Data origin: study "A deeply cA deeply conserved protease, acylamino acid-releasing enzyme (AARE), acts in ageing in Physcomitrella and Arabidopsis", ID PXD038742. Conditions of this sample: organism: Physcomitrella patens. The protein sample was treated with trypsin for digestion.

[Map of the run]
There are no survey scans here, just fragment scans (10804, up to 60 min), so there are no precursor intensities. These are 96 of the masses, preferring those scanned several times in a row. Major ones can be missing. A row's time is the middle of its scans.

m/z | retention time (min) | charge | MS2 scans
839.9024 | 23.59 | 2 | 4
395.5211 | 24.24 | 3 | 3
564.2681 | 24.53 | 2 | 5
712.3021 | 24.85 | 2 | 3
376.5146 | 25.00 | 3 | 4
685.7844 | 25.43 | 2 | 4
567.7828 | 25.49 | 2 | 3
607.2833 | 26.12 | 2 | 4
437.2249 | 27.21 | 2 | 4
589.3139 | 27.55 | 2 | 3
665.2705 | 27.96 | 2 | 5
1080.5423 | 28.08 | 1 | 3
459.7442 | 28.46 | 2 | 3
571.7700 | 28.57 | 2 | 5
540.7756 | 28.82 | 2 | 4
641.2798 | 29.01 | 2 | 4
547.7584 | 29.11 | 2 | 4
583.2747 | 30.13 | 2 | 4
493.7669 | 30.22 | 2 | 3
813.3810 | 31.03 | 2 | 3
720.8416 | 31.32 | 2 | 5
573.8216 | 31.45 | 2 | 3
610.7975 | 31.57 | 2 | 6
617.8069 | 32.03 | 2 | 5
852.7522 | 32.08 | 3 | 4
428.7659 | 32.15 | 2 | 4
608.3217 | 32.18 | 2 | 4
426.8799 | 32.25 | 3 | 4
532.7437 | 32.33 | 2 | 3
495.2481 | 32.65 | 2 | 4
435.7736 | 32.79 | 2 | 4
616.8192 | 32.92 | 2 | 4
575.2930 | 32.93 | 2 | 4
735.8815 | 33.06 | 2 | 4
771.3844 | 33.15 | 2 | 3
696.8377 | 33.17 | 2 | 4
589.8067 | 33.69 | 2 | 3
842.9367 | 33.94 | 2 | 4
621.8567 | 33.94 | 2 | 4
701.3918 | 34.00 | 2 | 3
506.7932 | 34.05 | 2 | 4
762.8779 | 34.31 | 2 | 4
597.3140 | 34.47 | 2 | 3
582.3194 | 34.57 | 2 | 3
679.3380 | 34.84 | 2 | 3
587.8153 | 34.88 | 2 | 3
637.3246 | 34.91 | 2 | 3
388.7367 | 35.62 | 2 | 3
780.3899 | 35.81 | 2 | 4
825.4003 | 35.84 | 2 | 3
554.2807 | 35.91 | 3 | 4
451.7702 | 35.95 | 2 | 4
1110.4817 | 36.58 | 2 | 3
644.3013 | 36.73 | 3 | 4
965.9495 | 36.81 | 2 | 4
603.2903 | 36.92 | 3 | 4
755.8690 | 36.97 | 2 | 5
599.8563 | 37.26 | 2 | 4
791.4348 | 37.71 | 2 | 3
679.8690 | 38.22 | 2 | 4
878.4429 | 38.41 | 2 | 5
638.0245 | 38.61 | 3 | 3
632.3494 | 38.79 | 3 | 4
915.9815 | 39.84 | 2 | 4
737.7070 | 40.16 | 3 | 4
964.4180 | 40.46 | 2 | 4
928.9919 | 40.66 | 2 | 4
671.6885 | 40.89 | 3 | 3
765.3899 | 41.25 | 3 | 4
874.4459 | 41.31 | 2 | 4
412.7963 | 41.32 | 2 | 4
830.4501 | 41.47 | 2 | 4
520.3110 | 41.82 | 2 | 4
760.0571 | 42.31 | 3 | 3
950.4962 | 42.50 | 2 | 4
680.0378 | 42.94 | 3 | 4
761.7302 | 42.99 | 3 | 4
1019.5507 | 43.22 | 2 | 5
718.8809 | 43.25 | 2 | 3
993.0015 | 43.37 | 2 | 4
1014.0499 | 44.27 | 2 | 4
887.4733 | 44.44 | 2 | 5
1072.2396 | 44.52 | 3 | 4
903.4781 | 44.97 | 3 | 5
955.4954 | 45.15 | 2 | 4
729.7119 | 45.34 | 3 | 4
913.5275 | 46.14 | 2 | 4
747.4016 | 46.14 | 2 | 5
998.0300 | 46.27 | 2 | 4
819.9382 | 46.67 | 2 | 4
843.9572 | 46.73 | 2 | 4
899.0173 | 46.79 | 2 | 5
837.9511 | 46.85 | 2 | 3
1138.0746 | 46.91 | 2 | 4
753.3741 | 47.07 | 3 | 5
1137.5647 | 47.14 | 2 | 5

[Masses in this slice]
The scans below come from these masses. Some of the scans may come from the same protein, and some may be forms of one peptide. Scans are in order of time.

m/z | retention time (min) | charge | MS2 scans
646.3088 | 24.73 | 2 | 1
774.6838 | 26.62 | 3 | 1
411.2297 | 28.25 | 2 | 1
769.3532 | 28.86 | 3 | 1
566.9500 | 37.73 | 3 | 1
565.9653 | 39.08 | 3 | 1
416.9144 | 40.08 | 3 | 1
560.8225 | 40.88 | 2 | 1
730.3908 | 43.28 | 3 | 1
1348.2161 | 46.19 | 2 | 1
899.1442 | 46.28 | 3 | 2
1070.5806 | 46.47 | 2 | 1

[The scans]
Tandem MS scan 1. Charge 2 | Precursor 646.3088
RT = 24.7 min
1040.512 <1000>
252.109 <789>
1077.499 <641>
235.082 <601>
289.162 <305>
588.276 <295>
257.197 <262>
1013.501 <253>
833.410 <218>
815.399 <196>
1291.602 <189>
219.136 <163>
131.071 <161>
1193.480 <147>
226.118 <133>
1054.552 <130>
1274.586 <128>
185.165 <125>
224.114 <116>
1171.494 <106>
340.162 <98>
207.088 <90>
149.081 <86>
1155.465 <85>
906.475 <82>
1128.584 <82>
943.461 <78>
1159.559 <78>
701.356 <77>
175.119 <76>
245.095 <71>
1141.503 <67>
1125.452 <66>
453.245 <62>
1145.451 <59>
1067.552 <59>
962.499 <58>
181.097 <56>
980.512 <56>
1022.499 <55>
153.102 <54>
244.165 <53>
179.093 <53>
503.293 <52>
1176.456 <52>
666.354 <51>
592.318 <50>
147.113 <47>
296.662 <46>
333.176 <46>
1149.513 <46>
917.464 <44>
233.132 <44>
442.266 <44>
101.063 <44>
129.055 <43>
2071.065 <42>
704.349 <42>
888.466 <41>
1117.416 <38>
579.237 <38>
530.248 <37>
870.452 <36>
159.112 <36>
Peptide: NHPQNLPSDGGR
How sure: 99%
Competing matches: -
Protein: mRNA decay factor PAT1 domain-containing protein (LOC112276682, A0A2K1IGL5, Physcomitrium patens)
Peak assignments:
1040.512 <1000> y(10)
252.109 <789> b(2)
1077.499 <641> none
235.082 <601> b(2)-NH3
289.162 <305> y(3)
588.276 <295> y(6)
257.197 <262> none
1013.501 <253> none
833.410 <218> none
815.399 <196> y(8)
1291.602 <189> none
219.136 <163> none
131.071 <161> none
1193.480 <147> none
226.118 <133> PQ internal
1054.552 <130> none
1274.586 <128> none
185.165 <125> none
224.114 <116> a(2)
1171.494 <106> none
340.162 <98> PQN internal
207.088 <90> none
149.081 <86> none
1155.465 <85> none
906.475 <82> none
1128.584 <82> none
943.461 <78> y(9)
1159.559 <78> y(11)-H2O
701.356 <77> y(7)
175.119 <76> y(1)
245.095 <71> none
1141.503 <67> none
1125.452 <66> none
453.245 <62> PQNL internal
1145.451 <59> none
1067.552 <59> none
962.499 <58> none
181.097 <56> none
980.512 <56> none
1022.499 <55> y(10)-H2O
153.102 <54> none
244.165 <53> none
179.093 <53> none
503.293 <52> none
1176.456 <52> none
666.354 <51> none
592.318 <50> none
147.113 <47> none
296.662 <46> none
333.176 <46> none
1149.513 <46> none
917.464 <44> none
233.132 <44> none
442.266 <44> none
101.063 <44> none
129.055 <43> none
2071.065 <42> none
704.349 <42> b(6)
888.466 <41> none
1117.416 <38> none
579.237 <38> none
530.248 <37> none
870.452 <36> none
159.112 <36> none

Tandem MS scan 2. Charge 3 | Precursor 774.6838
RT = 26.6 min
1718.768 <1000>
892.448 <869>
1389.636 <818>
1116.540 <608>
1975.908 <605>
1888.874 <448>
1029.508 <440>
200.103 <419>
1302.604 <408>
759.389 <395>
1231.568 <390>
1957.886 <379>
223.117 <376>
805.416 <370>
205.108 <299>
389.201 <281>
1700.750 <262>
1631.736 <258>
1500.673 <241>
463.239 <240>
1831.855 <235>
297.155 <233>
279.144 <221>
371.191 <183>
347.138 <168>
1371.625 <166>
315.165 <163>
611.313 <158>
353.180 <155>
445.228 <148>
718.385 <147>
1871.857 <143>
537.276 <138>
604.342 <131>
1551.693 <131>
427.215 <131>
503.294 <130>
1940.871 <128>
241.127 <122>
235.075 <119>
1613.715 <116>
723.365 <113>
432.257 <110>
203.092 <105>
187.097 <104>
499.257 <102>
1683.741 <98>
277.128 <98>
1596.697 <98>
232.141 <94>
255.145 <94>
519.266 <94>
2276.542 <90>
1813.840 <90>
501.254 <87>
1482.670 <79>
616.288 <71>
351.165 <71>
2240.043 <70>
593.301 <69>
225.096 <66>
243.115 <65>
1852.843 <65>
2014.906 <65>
Peptide: AGAM[Oxidation]SGLSNQSADSHSSNTATVRG
How sure: 99%
Competing matches: -
Protein: mRNA decay factor PAT1 domain-containing protein (LOC112276682, A0A2K1IGL5, Physcomitrium patens)
Peak assignments:
1718.768 <1000> y(17)
892.448 <869> y(9)
1389.636 <818> y(14)
1116.540 <608> y(11)
1975.908 <605> y(20)
1888.874 <448> y(19)
1029.508 <440> y(10)
200.103 <419> b(3)
1302.604 <408> y(13)
759.389 <395> none
1231.568 <390> y(12)
1957.886 <379> y(20)-H2O
223.117 <376> none
805.416 <370> y(8)
205.108 <299> none
389.201 <281> none
1700.750 <262> y(17)-H2O
1631.736 <258> y(16)
1500.673 <241> y(15)-NH3
463.239 <240> none
1831.855 <235> y(18)
297.155 <233> LSN-H2O internal
279.144 <221> none
371.191 <183> none
347.138 <168> b(4)
1371.625 <166> y(14)-H2O
315.165 <163> LSN internal
611.313 <158> none
353.180 <155> none
445.228 <148> none
718.385 <147> y(7)
1871.857 <143> y(19)-NH3
537.276 <138> none
604.342 <131> y(6)
1551.693 <131> none
427.215 <131> none
503.294 <130> y(5)
1940.871 <128> none
241.127 <122> none
235.075 <119> M[Oxidation]S internal
1613.715 <116> y(16)-H2O
723.365 <113> none
432.257 <110> y(4)
203.092 <105> none
187.097 <104> none
499.257 <102> none
1683.741 <98> none
277.128 <98> none
1596.697 <98> none
232.141 <94> y(2)
255.145 <94> none
519.266 <94> none
2276.542 <90> none
1813.840 <90> y(18)-H2O
501.254 <87> none
1482.670 <79> none
616.288 <71> y(12)^2+
351.165 <71> none
2240.043 <70> none
593.301 <69> none
225.096 <66> none
243.115 <65> none
1852.843 <65> none
2014.906 <65> none

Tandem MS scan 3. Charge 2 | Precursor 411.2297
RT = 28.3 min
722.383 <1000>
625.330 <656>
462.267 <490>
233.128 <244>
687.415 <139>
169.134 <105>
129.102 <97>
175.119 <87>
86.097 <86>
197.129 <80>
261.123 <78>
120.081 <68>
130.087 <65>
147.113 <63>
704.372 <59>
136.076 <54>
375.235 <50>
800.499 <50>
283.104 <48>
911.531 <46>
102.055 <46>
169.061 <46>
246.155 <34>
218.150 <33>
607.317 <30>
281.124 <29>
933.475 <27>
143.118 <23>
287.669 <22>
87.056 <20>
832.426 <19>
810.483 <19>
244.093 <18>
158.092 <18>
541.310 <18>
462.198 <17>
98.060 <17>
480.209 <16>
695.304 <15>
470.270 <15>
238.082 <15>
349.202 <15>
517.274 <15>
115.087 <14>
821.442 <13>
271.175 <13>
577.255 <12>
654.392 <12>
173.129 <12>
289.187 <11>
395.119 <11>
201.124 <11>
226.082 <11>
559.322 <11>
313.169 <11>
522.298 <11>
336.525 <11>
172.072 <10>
Peptide: VPYSSIR
How sure: 99%
Competing matches: -
Protein: mRNA decay factor PAT1 domain-containing protein (LOC112276682, A0A2K1IGL5, Physcomitrium patens)
Peak assignments:
722.383 <1000> y(6)
625.330 <656> y(5)
462.267 <490> y(4)
233.128 <244> PY-CO internal
687.415 <139> none
169.134 <105> a(2)
129.102 <97> none
175.119 <87> y(1)
86.097 <86> Imm-L/I
197.129 <80> b(2)
261.123 <78> PY internal
120.081 <68> none
130.087 <65> none
147.113 <63> none
704.372 <59> y(6)-H2O
136.076 <54> Imm-Y
375.235 <50> y(3)
800.499 <50> none
283.104 <48> none
911.531 <46> none
102.055 <46> none
169.061 <46> none
246.155 <34> none
218.150 <33> none
607.317 <30> y(5)-H2O
281.124 <29> none
933.475 <27> none
143.118 <23> none
287.669 <22> none
87.056 <20> none
832.426 <19> none
810.483 <19> none
244.093 <18> none
158.092 <18> y(1)-NH3
541.310 <18> none
462.198 <17> none
98.060 <17> none
480.209 <16> none
695.304 <15> none
470.270 <15> none
238.082 <15> none
349.202 <15> none
517.274 <15> none
115.087 <14> none
821.442 <13> none
271.175 <13> y(2)-NH3
577.255 <12> none
654.392 <12> none
173.129 <12> SI-CO internal
289.187 <11> none
395.119 <11> none
201.124 <11> SI internal
226.082 <11> none
559.322 <11> none
313.169 <11> y(5)^2+
522.298 <11> none
336.525 <11> none
172.072 <10> none

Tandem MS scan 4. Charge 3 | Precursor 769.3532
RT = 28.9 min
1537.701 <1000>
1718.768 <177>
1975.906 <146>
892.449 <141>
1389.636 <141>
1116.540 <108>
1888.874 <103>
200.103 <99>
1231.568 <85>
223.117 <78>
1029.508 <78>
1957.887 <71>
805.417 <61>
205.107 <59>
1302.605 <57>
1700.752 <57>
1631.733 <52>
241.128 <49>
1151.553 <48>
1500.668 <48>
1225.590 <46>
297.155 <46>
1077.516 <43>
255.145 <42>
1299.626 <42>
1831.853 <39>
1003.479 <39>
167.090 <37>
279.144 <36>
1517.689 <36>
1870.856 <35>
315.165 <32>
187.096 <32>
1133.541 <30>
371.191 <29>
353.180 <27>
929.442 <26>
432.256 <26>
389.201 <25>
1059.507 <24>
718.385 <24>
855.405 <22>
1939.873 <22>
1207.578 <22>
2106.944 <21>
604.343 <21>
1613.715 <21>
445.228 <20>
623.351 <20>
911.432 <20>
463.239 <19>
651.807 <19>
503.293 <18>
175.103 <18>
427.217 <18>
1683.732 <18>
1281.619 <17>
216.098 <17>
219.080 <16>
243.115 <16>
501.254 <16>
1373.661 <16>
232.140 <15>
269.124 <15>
Relative to scan 2, the neutral mass is about 15.99 Da lighter. Recurring here: scan 2's y(12), y(13), y(14), y(16), y(17), y(18), y(19) and y(20).
Peptide: AGAMSGLSNQSADSHSSNTATVRG
How sure: 99%
Competing matches: -
Protein: mRNA decay factor PAT1 domain-containing protein (LOC112276682, A0A2K1IGL5, Physcomitrium patens)
Peak assignments:
1537.701 <1000> none
1718.768 <177> y(17)
1975.906 <146> y(20)
892.449 <141> y(9)
1389.636 <141> y(14)
1116.540 <108> y(11)
1888.874 <103> y(19)
200.103 <99> b(3)
1231.568 <85> y(12)
223.117 <78> none
1029.508 <78> y(10)
1957.887 <71> y(20)-H2O
805.417 <61> y(8)
205.107 <59> none
1302.605 <57> y(13)
1700.752 <57> y(17)-H2O
1631.733 <52> y(16)
241.128 <49> none
1151.553 <48> none
1500.668 <48> y(15)-NH3
1225.590 <46> none
297.155 <46> LSN-H2O internal
1077.516 <43> none
255.145 <42> none
1299.626 <42> none
1831.853 <39> y(18)
1003.479 <39> none
167.090 <37> none
279.144 <36> none
1517.689 <36> y(15)
1870.856 <35> y(19)-H2O
315.165 <32> LSN internal
187.096 <32> none
1133.541 <30> none
371.191 <29> none
353.180 <27> none
929.442 <26> none
432.256 <26> y(4)
389.201 <25> none
1059.507 <24> none
718.385 <24> y(7)
855.405 <22> none
1939.873 <22> none
1207.578 <22> none
2106.944 <21> y(21)
604.343 <21> y(6)
1613.715 <21> y(16)-H2O
445.228 <20> none
623.351 <20> none
911.432 <20> none
463.239 <19> none
651.807 <19> y(13)^2+
503.293 <18> y(5)
175.103 <18> none
427.217 <18> none
1683.732 <18> none
1281.619 <17> none
216.098 <17> QS internal
219.080 <16> MS internal
243.115 <16> none
501.254 <16> none
1373.661 <16> none
232.140 <15> y(2)
269.124 <15> none

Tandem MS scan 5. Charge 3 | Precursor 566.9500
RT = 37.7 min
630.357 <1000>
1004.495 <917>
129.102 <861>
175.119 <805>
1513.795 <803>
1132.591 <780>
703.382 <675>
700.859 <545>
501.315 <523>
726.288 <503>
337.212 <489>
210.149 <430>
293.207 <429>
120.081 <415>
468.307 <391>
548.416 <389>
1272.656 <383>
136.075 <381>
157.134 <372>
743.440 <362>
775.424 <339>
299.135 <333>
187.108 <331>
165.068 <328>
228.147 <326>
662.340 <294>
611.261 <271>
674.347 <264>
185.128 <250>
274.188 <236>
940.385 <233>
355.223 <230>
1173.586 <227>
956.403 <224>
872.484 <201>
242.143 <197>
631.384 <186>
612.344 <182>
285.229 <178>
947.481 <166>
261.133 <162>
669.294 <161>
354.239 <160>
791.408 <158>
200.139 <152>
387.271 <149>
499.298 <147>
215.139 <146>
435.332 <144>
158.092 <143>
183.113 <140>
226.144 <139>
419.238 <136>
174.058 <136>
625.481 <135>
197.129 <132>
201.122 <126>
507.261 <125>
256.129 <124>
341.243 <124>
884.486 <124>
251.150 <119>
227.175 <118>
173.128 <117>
Peptide: SKYM[Oxidation]TAEEIENIVR
How sure: 98%
Competing matches: -
Protein: mRNA decay factor PAT1 domain-containing protein (LOC112276682, A0A2K1IGL5, Physcomitrium patens)
Peak assignments:
630.357 <1000> y(5)
1004.495 <917> none
129.102 <861> none
175.119 <805> y(1)
1513.795 <803> none
1132.591 <780> none
703.382 <675> none
700.859 <545> none
501.315 <523> y(4)
726.288 <503> none
337.212 <489> none
210.149 <430> none
293.207 <429> none
120.081 <415> none
468.307 <391> none
548.416 <389> none
1272.656 <383> none
136.075 <381> Imm-Y
157.134 <372> none
743.440 <362> y(6)
775.424 <339> none
299.135 <333> none
187.108 <331> none
165.068 <328> none
228.147 <326> none
662.340 <294> none
611.261 <271> none
674.347 <264> none
185.128 <250> none
274.188 <236> y(2)
940.385 <233> none
355.223 <230> none
1173.586 <227> none
956.403 <224> b(8)
872.484 <201> y(7)
242.143 <197> none
631.384 <186> none
612.344 <182> y(5)-H2O
285.229 <178> none
947.481 <166> none
261.133 <162> none
669.294 <161> none
354.239 <160> none
791.408 <158> none
200.139 <152> none
387.271 <149> y(3)
499.298 <147> none
215.139 <146> none
435.332 <144> none
158.092 <143> y(1)-NH3
183.113 <140> none
226.144 <139> none
419.238 <136> none
174.058 <136> none
625.481 <135> none
197.129 <132> none
201.122 <126> none
507.261 <125> none
256.129 <124> none
341.243 <124> none
884.486 <124> none
251.150 <119> none
227.175 <118> none
173.128 <117> none
Likely interfering peptide: KGGDLGWFPR/2 at m/z 566.80, with y(3) 419.238, y(5) 662.340, y(6) 775.424, y(9) 1004.495

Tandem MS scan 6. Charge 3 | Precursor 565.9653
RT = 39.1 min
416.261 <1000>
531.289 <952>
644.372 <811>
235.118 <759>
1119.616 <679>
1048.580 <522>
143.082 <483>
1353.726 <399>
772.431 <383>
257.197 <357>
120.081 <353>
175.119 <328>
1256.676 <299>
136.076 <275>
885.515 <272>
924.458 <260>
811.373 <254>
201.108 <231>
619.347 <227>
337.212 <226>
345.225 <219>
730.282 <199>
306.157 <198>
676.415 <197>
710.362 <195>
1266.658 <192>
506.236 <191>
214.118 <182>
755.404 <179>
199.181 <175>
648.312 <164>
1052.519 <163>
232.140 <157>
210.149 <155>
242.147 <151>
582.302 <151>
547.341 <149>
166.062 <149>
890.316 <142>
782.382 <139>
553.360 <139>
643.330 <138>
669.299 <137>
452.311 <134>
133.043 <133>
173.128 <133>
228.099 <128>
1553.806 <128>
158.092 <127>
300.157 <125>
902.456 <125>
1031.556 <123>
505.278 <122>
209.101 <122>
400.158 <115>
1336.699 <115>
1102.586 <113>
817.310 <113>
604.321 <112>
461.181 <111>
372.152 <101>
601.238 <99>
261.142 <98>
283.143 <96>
Peptide: AAAEPHAYLQLDALGR
How sure: 99%
Competing matches: -
Protein: mRNA decay factor PAT1 domain-containing protein (LOC112276682, A0A2K1IGL5, Physcomitrium patens)
Peak assignments:
416.261 <1000> y(4)
531.289 <952> y(5)
644.372 <811> y(6)
235.118 <759> PH internal
1119.616 <679> y(10)
1048.580 <522> y(9)
143.082 <483> b(2)
1353.726 <399> y(12)
772.431 <383> y(7)
257.197 <357> none
120.081 <353> none
175.119 <328> y(1)
1256.676 <299> y(11)
136.076 <275> Imm-Y
885.515 <272> y(8)
924.458 <260> b(9)
811.373 <254> b(8)
201.108 <231> none
619.347 <227> none
337.212 <226> none
345.225 <219> y(3)
730.282 <199> none
306.157 <198> PHA internal
676.415 <197> none
710.362 <195> PHAYLQ internal
1266.658 <192> none
506.236 <191> none
214.118 <182> b(3)
755.404 <179> y(7)-NH3
199.181 <175> none
648.312 <164> b(7)
1052.519 <163> b(10)
232.140 <157> y(2)
210.149 <155> none
242.147 <151> none
582.302 <151> PHAYL internal
547.341 <149> none
166.062 <149> none
890.316 <142> none
782.382 <139> none
553.360 <139> none
643.330 <138> none
669.299 <137> none
452.311 <134> none
133.043 <133> none
173.128 <133> none
228.099 <128> none
1553.806 <128> y(14)
158.092 <127> y(1)-NH3
300.157 <125> LDA internal
902.456 <125> none
1031.556 <123> y(9)-NH3
505.278 <122> none
209.101 <122> none
400.158 <115> none
1336.699 <115> y(12)-NH3
1102.586 <113> y(10)-NH3
817.310 <113> none
604.321 <112> none
461.181 <111> none
372.152 <101> none
601.238 <99> none
261.142 <98> none
283.143 <96> none

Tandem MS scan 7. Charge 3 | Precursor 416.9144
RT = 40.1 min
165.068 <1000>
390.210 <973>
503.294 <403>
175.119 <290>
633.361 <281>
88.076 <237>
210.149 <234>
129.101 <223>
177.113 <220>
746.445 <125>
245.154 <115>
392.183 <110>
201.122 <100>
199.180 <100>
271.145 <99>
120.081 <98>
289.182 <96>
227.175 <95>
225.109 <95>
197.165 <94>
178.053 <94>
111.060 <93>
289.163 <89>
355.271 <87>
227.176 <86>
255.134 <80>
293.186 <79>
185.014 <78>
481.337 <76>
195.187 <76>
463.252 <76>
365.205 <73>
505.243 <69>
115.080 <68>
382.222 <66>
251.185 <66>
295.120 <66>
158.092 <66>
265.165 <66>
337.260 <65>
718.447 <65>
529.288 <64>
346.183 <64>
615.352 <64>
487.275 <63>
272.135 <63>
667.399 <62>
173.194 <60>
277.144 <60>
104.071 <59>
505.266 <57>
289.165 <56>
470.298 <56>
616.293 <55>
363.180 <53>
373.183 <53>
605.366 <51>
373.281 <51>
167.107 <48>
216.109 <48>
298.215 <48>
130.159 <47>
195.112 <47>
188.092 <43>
Peptide: KLLYDLITNR
How sure: 99%
Competing matches: -
Protein: mRNA decay factor PAT1 domain-containing protein (LOC112276682, A0A2K1IGL5, Physcomitrium patens)
Peak assignments:
165.068 <1000> none
390.210 <973> y(3)
503.294 <403> y(4)
175.119 <290> y(1)
633.361 <281> b(5)
88.076 <237> none
210.149 <234> none
129.101 <223> none
177.113 <220> none
746.445 <125> b(6)
245.154 <115> none
392.183 <110> LYD internal
201.122 <100> none
199.180 <100> none
271.145 <99> none
120.081 <98> none
289.182 <96> none
227.175 <95> none
225.109 <95> none
197.165 <94> none
178.053 <94> none
111.060 <93> none
289.163 <89> y(2)
355.271 <87> b(3)
227.176 <86> none
255.134 <80> none
293.186 <79> none
185.014 <78> none
481.337 <76> none
195.187 <76> none
463.252 <76> none
365.205 <73> none
505.243 <69> none
115.080 <68> none
382.222 <66> none
251.185 <66> none
295.120 <66> none
158.092 <66> y(1)-NH3
265.165 <66> none
337.260 <65> b(3)-H2O
718.447 <65> a(6)
529.288 <64> none
346.183 <64> none
615.352 <64> b(5)-H2O
487.275 <63> none
272.135 <63> y(2)-NH3
667.399 <62> none
173.194 <60> none
277.144 <60> none
104.071 <59> none
505.266 <57> LLYD internal
289.165 <56> none
470.298 <56> none
616.293 <55> none
363.180 <53> none
373.183 <53> y(3)-NH3
605.366 <51> a(5)
373.281 <51> none
167.107 <48> none
216.109 <48> none
298.215 <48> none
130.159 <47> none
195.112 <47> none
188.092 <43> none

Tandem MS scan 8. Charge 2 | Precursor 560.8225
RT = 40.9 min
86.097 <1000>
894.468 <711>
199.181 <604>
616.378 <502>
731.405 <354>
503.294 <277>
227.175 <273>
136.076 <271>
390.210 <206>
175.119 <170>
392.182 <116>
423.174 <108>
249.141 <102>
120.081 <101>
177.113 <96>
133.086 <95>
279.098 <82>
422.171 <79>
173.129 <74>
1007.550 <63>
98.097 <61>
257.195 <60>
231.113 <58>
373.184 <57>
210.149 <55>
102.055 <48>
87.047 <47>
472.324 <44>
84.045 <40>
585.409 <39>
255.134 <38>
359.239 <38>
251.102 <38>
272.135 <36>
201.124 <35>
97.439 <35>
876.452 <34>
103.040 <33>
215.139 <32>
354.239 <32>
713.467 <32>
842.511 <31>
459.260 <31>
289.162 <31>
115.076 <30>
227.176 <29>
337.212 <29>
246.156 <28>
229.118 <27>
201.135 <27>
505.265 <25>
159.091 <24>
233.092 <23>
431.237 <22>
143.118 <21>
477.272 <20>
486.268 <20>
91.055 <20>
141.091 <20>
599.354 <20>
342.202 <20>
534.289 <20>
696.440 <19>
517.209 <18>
Compared with scan 7, this peptide measures about 128.09 Da lighter. The peaks in common include that scan's y(1), y(2), y(3) and y(4). Shifted by that mass: scan 7's b(3) to 227.175 (b(2) here), b(5) to 505.265 (b(4) here).
Peptide: LLYDLITNR
How sure: 99%
Competing matches: -
Protein: mRNA decay factor PAT1 domain-containing protein (LOC112276682, A0A2K1IGL5, Physcomitrium patens)
Peak assignments:
86.097 <1000> Imm-L/I
894.468 <711> y(7)
199.181 <604> a(2)
616.378 <502> y(5)
731.405 <354> y(6)
503.294 <277> y(4)
227.175 <273> b(2)
136.076 <271> Imm-Y
390.210 <206> y(3)
175.119 <170> y(1)
392.182 <116> LYD internal
423.174 <108> none
249.141 <102> none
120.081 <101> none
177.113 <96> none
133.086 <95> none
279.098 <82> YD internal
422.171 <79> none
173.129 <74> none
1007.550 <63> y(8)
98.097 <61> none
257.195 <60> none
231.113 <58> none
373.184 <57> y(3)-NH3
210.149 <55> none
102.055 <48> none
87.047 <47> none
472.324 <44> none
84.045 <40> none
585.409 <39> none
255.134 <38> none
359.239 <38> none
251.102 <38> YD-CO internal
272.135 <36> y(2)-NH3
201.124 <35> DL-CO internal
97.439 <35> none
876.452 <34> y(7)-H2O
103.040 <33> none
215.139 <32> IT internal
354.239 <32> none
713.467 <32> none
842.511 <31> none
459.260 <31> none
289.162 <31> y(2)
115.076 <30> none
227.176 <29> none
337.212 <29> none
246.156 <28> none
229.118 <27> DL internal
201.135 <27> none
505.265 <25> b(4)
159.091 <24> none
233.092 <23> none
431.237 <22> none
143.118 <21> none
477.272 <20> a(4)
486.268 <20> y(4)-NH3
91.055 <20> none
141.091 <20> none
599.354 <20> y(5)-NH3
342.202 <20> DLI internal
534.289 <20> none
696.440 <19> none
517.209 <18> none

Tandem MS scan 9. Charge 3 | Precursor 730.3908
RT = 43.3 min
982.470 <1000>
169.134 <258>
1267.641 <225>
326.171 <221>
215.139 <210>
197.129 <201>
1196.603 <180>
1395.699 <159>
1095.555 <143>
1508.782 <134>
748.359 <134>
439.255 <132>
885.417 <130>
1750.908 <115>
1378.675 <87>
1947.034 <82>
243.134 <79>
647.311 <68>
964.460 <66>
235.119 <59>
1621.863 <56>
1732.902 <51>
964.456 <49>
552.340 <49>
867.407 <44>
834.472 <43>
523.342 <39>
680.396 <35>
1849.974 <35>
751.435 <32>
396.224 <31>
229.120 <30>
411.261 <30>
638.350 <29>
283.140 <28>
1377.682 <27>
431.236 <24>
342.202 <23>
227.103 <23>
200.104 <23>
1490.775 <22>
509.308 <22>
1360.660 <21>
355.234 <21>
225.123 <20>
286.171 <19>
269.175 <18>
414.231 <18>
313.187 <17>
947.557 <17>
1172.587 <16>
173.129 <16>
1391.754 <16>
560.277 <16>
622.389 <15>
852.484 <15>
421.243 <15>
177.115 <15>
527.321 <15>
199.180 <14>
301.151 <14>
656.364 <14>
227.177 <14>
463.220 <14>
Peptide: EIPVELLQATLPHTSEQQR
How sure: 99%
Competing matches: -
Protein: mRNA decay factor PAT1 domain-containing protein (LOC112276682, A0A2K1IGL5, Physcomitrium patens)
Peak assignments:
982.470 <1000> y(8)
169.134 <258> PV-CO internal
1267.641 <225> y(11)
326.171 <221> PVE internal
215.139 <210> a(2)
197.129 <201> PV internal
1196.603 <180> y(10)
1395.699 <159> y(12)
1095.555 <143> y(9)
1508.782 <134> y(13)
748.359 <134> y(6)
439.255 <132> b(4)
885.417 <130> y(7)
1750.908 <115> y(15)
1378.675 <87> y(12)-NH3
1947.034 <82> y(17)
243.134 <79> b(2)
647.311 <68> y(5)
964.460 <66> y(8)-H2O
235.119 <59> PH internal
1621.863 <56> y(14)
1732.902 <51> y(15)-H2O
964.456 <49> none
552.340 <49> PVELL internal
867.407 <44> y(7)-H2O
834.472 <43> none
523.342 <39> none
680.396 <35> PVELLQ internal
1849.974 <35> y(16)
751.435 <32> none
396.224 <31> none
229.120 <30> VE internal
411.261 <30> a(4)
638.350 <29> none
283.140 <28> QAT-H2O internal
1377.682 <27> y(12)-H2O
431.236 <24> y(3)
342.202 <23> VEL internal
227.103 <23> none
200.104 <23> QA internal
1490.775 <22> y(13)-H2O
509.308 <22> none
1360.660 <21> none
355.234 <21> LLQ internal
225.123 <20> b(2)-H2O
286.171 <19> none
269.175 <18> none
414.231 <18> none
313.187 <17> LQA internal
947.557 <17> none
1172.587 <16> none
173.129 <16> none
1391.754 <16> none
560.277 <16> y(4)
622.389 <15> none
852.484 <15> none
421.243 <15> b(4)-H2O
177.115 <15> none
527.321 <15> none
199.180 <14> LL-CO internal
301.151 <14> QAT internal
656.364 <14> none
227.177 <14> LL internal
463.220 <14> none

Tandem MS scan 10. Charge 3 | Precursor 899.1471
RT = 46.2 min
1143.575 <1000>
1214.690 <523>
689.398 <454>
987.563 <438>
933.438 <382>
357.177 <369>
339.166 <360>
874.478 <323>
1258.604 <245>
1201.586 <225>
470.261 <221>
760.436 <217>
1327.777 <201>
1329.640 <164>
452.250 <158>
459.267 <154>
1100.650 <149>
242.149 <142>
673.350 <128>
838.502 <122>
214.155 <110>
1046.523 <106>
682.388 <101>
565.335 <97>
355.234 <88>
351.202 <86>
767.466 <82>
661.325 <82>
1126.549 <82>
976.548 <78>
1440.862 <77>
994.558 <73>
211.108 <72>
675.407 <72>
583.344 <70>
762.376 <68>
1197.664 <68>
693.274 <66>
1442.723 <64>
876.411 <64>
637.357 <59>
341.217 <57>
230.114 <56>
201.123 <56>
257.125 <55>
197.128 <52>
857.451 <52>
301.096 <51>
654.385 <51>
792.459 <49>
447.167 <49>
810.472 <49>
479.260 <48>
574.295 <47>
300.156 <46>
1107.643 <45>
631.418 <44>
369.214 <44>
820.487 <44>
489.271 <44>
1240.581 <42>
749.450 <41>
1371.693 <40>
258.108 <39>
Peptide: QILLEGLASSLQLADPLGNTSDLGNR
How sure: 99%
Competing matches: -
Protein: mRNA decay factor PAT1 domain-containing protein (LOC112276682, A0A2K1IGL5, Physcomitrium patens)
Peak assignments:
1143.575 <1000> y(11)
1214.690 <523> none
689.398 <454> none
987.563 <438> none
933.438 <382> y(9)
357.177 <369> none
339.166 <360> none
874.478 <323> none
1258.604 <245> y(12)
1201.586 <225> none
470.261 <221> none
760.436 <217> none
1327.777 <201> none
1329.640 <164> y(13)
452.250 <158> none
459.267 <154> y(4)
1100.650 <149> none
242.149 <142> b(2)
673.350 <128> none
838.502 <122> b(8)
214.155 <110> a(2)
1046.523 <106> y(10)
682.388 <101> none
565.335 <97> none
355.234 <88> b(3)
351.202 <86> none
767.466 <82> b(7)
661.325 <82> y(6)
1126.549 <82> y(11)-NH3
976.548 <78> none
1440.862 <77> none
994.558 <73> b(10)-H2O
211.108 <72> none
675.407 <72> none
583.344 <70> none
762.376 <68> y(7)
1197.664 <68> none
693.274 <66> none
1442.723 <64> y(14)
876.411 <64> y(8)
637.357 <59> b(6)-NH3
341.217 <57> none
230.114 <56> none
201.123 <56> none
257.125 <55> none
197.128 <52> none
857.451 <52> none
301.096 <51> none
654.385 <51> b(6)
792.459 <49> none
447.167 <49> none
810.472 <49> none
479.260 <48> none
574.295 <47> y(5)
300.156 <46> LEG internal
1107.643 <45> b(11)-H2O
631.418 <44> none
369.214 <44> none
820.487 <44> b(8)-H2O
489.271 <44> none
1240.581 <42> y(12)-H2O
749.450 <41> b(7)-H2O
1371.693 <40> none
258.108 <39> none
Likely interfering peptide: EVQLINIINAPLQGFK/2 at m/z 899.02, with y(3) 351.202, b(3) 357.177, b(4) 470.261, y(4) 479.260, b(5) 583.344, y(6) 689.398, y(7) 760.436, b(7) 810.472, y(8) 874.478, y(9) 987.563, y(10) 1100.650, y(11) 1214.690, y(12) 1327.777, y(13) 1440.862

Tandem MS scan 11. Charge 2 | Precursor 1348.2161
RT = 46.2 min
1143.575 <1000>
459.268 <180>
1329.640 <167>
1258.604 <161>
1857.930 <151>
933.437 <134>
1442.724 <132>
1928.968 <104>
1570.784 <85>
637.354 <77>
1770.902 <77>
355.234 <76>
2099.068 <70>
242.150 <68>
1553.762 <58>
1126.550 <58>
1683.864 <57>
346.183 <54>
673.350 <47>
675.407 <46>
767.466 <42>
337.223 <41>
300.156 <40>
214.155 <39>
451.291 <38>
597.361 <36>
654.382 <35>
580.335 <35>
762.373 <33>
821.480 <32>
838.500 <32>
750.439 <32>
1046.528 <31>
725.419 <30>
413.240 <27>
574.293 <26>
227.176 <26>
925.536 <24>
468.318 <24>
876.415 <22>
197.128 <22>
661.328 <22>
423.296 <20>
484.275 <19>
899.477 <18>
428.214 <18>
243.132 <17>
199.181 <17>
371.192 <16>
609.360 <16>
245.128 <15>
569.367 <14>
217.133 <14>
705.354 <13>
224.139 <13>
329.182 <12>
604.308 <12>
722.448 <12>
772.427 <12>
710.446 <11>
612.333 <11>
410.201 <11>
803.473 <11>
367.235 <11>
Same neutral mass as scan 10, at another charge and at about the same time. Shared peaks include that scan's y(7), y(8), y(9), y(10), y(11), y(12), y(13) and y(14).
Peptide: QILLEGLASSLQLADPLGNTSDLGNR
How sure: 99%
Competing matches: -
Protein: mRNA decay factor PAT1 domain-containing protein (LOC112276682, A0A2K1IGL5, Physcomitrium patens)
Peak assignments:
1143.575 <1000> y(11)
459.268 <180> y(4)
1329.640 <167> y(13)
1258.604 <161> y(12)
1857.930 <151> y(18)
933.437 <134> y(9)
1442.724 <132> y(14)
1928.968 <104> y(19)
1570.784 <85> y(15)
637.354 <77> b(6)-NH3
1770.902 <77> y(17)
355.234 <76> b(3)
2099.068 <70> y(21)
242.150 <68> b(2)
1553.762 <58> y(15)-NH3
1126.550 <58> y(11)-NH3
1683.864 <57> y(16)
346.183 <54> y(3)
673.350 <47> none
675.407 <46> none
767.466 <42> b(7)
337.223 <41> b(3)-H2O
300.156 <40> LEG internal
214.155 <39> a(2)
451.291 <38> b(4)-NH3
597.361 <36> b(5)
654.382 <35> b(6)
580.335 <35> b(5)-NH3
762.373 <33> y(7)
821.480 <32> b(8)-NH3
838.500 <32> b(8)
750.439 <32> b(7)-NH3
1046.528 <31> y(10)
725.419 <30> none
413.240 <27> LLEG internal
574.293 <26> y(5)
227.176 <26> IL internal
925.536 <24> b(9)
468.318 <24> b(4)
876.415 <22> y(8)
197.128 <22> none
661.328 <22> y(6)
423.296 <20> none
484.275 <19> none
899.477 <18> none
428.214 <18> QLAD internal
243.132 <17> LE internal
199.181 <17> IL-CO internal
371.192 <16> EGLA internal
609.360 <16> none
245.128 <15> none
569.367 <14> a(5)
217.133 <14> none
705.354 <13> none
224.139 <13> b(2)-H2O
329.182 <12> SLQ internal
604.308 <12> none
722.448 <12> none
772.427 <12> none
710.446 <11> none
612.333 <11> none
410.201 <11> none
803.473 <11> none
367.235 <11> none

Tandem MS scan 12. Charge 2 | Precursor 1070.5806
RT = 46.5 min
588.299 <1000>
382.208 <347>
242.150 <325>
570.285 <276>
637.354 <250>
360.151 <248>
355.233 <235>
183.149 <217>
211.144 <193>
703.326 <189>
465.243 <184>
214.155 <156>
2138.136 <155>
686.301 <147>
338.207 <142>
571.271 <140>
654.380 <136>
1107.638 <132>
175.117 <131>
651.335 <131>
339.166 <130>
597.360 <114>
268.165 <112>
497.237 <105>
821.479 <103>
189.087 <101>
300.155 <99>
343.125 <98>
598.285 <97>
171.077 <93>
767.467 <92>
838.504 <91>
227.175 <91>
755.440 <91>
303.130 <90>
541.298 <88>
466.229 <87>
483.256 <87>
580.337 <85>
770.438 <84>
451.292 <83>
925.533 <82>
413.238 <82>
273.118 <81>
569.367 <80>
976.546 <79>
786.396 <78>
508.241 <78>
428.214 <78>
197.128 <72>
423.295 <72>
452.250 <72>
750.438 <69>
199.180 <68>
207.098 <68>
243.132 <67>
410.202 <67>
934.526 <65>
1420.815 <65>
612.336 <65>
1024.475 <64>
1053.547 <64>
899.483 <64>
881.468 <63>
Relative to scan 11, the neutral mass is about 555.27 Da lighter. Shared peaks include that scan's b(2), b(3), b(5), b(6), b(7), b(8) and b(9). Moved by the same mass: that scan's y(7) to 207.098 (y(2) here), y(11) to 588.299 (y(6) here), y(12) to 703.326 (y(7) here).
Peptide: QILLEGLASSLQLADPLGNTS
How sure: 99%
Competing matches: -
Protein: mRNA decay factor PAT1 domain-containing protein (LOC112276682, A0A2K1IGL5, Physcomitrium patens)
Peak assignments:
588.299 <1000> y(6)
382.208 <347> PLGN internal
242.150 <325> b(2)
570.285 <276> y(6)-H2O
637.354 <250> b(6)-NH3
360.151 <248> y(4)-H2O
355.233 <235> b(3)
183.149 <217> PL-CO internal
211.144 <193> PL internal
703.326 <189> y(7)
465.243 <184> none
214.155 <156> a(2)
2138.136 <155> none
686.301 <147> y(7)-NH3
338.207 <142> b(3)-NH3
571.271 <140> y(6)-NH3
654.380 <136> b(6)
1107.638 <132> b(11)-H2O
175.117 <131> none
651.335 <131> none
339.166 <130> none
597.360 <114> b(5)
268.165 <112> PLG internal
497.237 <105> none
821.479 <103> b(8)-NH3
189.087 <101> y(2)-H2O
300.155 <99> LEG internal
343.125 <98> none
598.285 <97> none
171.077 <93> none
767.467 <92> b(7)
838.504 <91> b(8)
227.175 <91> IL internal
755.440 <91> none
303.130 <90> y(3)-H2O
541.298 <88> none
466.229 <87> none
483.256 <87> PLGNT internal
580.337 <85> b(5)-NH3
770.438 <84> none
451.292 <83> b(4)-NH3
925.533 <82> b(9)
413.238 <82> LLEG internal
273.118 <81> GNT internal
569.367 <80> a(5)
976.546 <79> none
786.396 <78> none
508.241 <78> none
428.214 <78> QLAD internal
197.128 <72> none
423.295 <72> none
452.250 <72> none
750.438 <69> b(7)-NH3
199.180 <68> IL-CO internal
207.098 <68> y(2)
243.132 <67> LE internal
410.202 <67> none
934.526 <65> none
1420.815 <65> b(14)-NH3
612.336 <65> none
1024.475 <64> none
1053.547 <64> none
899.483 <64> none
881.468 <63> none

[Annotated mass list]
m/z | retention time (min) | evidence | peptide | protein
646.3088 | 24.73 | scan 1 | NHPQNLPSDGGR | mRNA decay factor PAT1 domain-containing protein (A0A2K1IGL5)
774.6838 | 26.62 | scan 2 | AGAM[Oxidation]SGLSNQSADSHSSNTATVRG | mRNA decay factor PAT1 domain-containing protein (A0A2K1IGL5)
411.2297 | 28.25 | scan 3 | VPYSSIR | mRNA decay factor PAT1 domain-containing protein (A0A2K1IGL5)
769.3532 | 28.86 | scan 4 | AGAMSGLSNQSADSHSSNTATVRG | mRNA decay factor PAT1 domain-containing protein (A0A2K1IGL5)
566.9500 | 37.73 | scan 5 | SKYM[Oxidation]TAEEIENIVR | mRNA decay factor PAT1 domain-containing protein (A0A2K1IGL5)
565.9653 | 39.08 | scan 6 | AAAEPHAYLQLDALGR | mRNA decay factor PAT1 domain-containing protein (A0A2K1IGL5)
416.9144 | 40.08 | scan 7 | KLLYDLITNR | mRNA decay factor PAT1 domain-containing protein (A0A2K1IGL5)
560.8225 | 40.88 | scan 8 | LLYDLITNR | mRNA decay factor PAT1 domain-containing protein (A0A2K1IGL5)
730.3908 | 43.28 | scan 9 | EIPVELLQATLPHTSEQQR | mRNA decay factor PAT1 domain-containing protein (A0A2K1IGL5)
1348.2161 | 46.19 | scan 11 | QILLEGLASSLQLADPLGNTSDLGNR | mRNA decay factor PAT1 domain-containing protein (A0A2K1IGL5)
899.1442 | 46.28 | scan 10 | QILLEGLASSLQLADPLGNTSDLGNR | mRNA decay factor PAT1 domain-containing protein (A0A2K1IGL5)
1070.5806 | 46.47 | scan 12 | QILLEGLASSLQLADPLGNTS | mRNA decay factor PAT1 domain-containing protein (A0A2K1IGL5)

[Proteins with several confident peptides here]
- Scans 1, 2, 3, 4, 5, 6, 7, 8, 9, 10, 11 and 12: 10 peptides of mRNA decay factor PAT1 domain-containing protein (LOC112276682, A0A2K1IGL5, Physcomitrium patens). These scans cover residues 381-392, 403-416, 466-488, 571-596 and 792-844 of its 844 residues.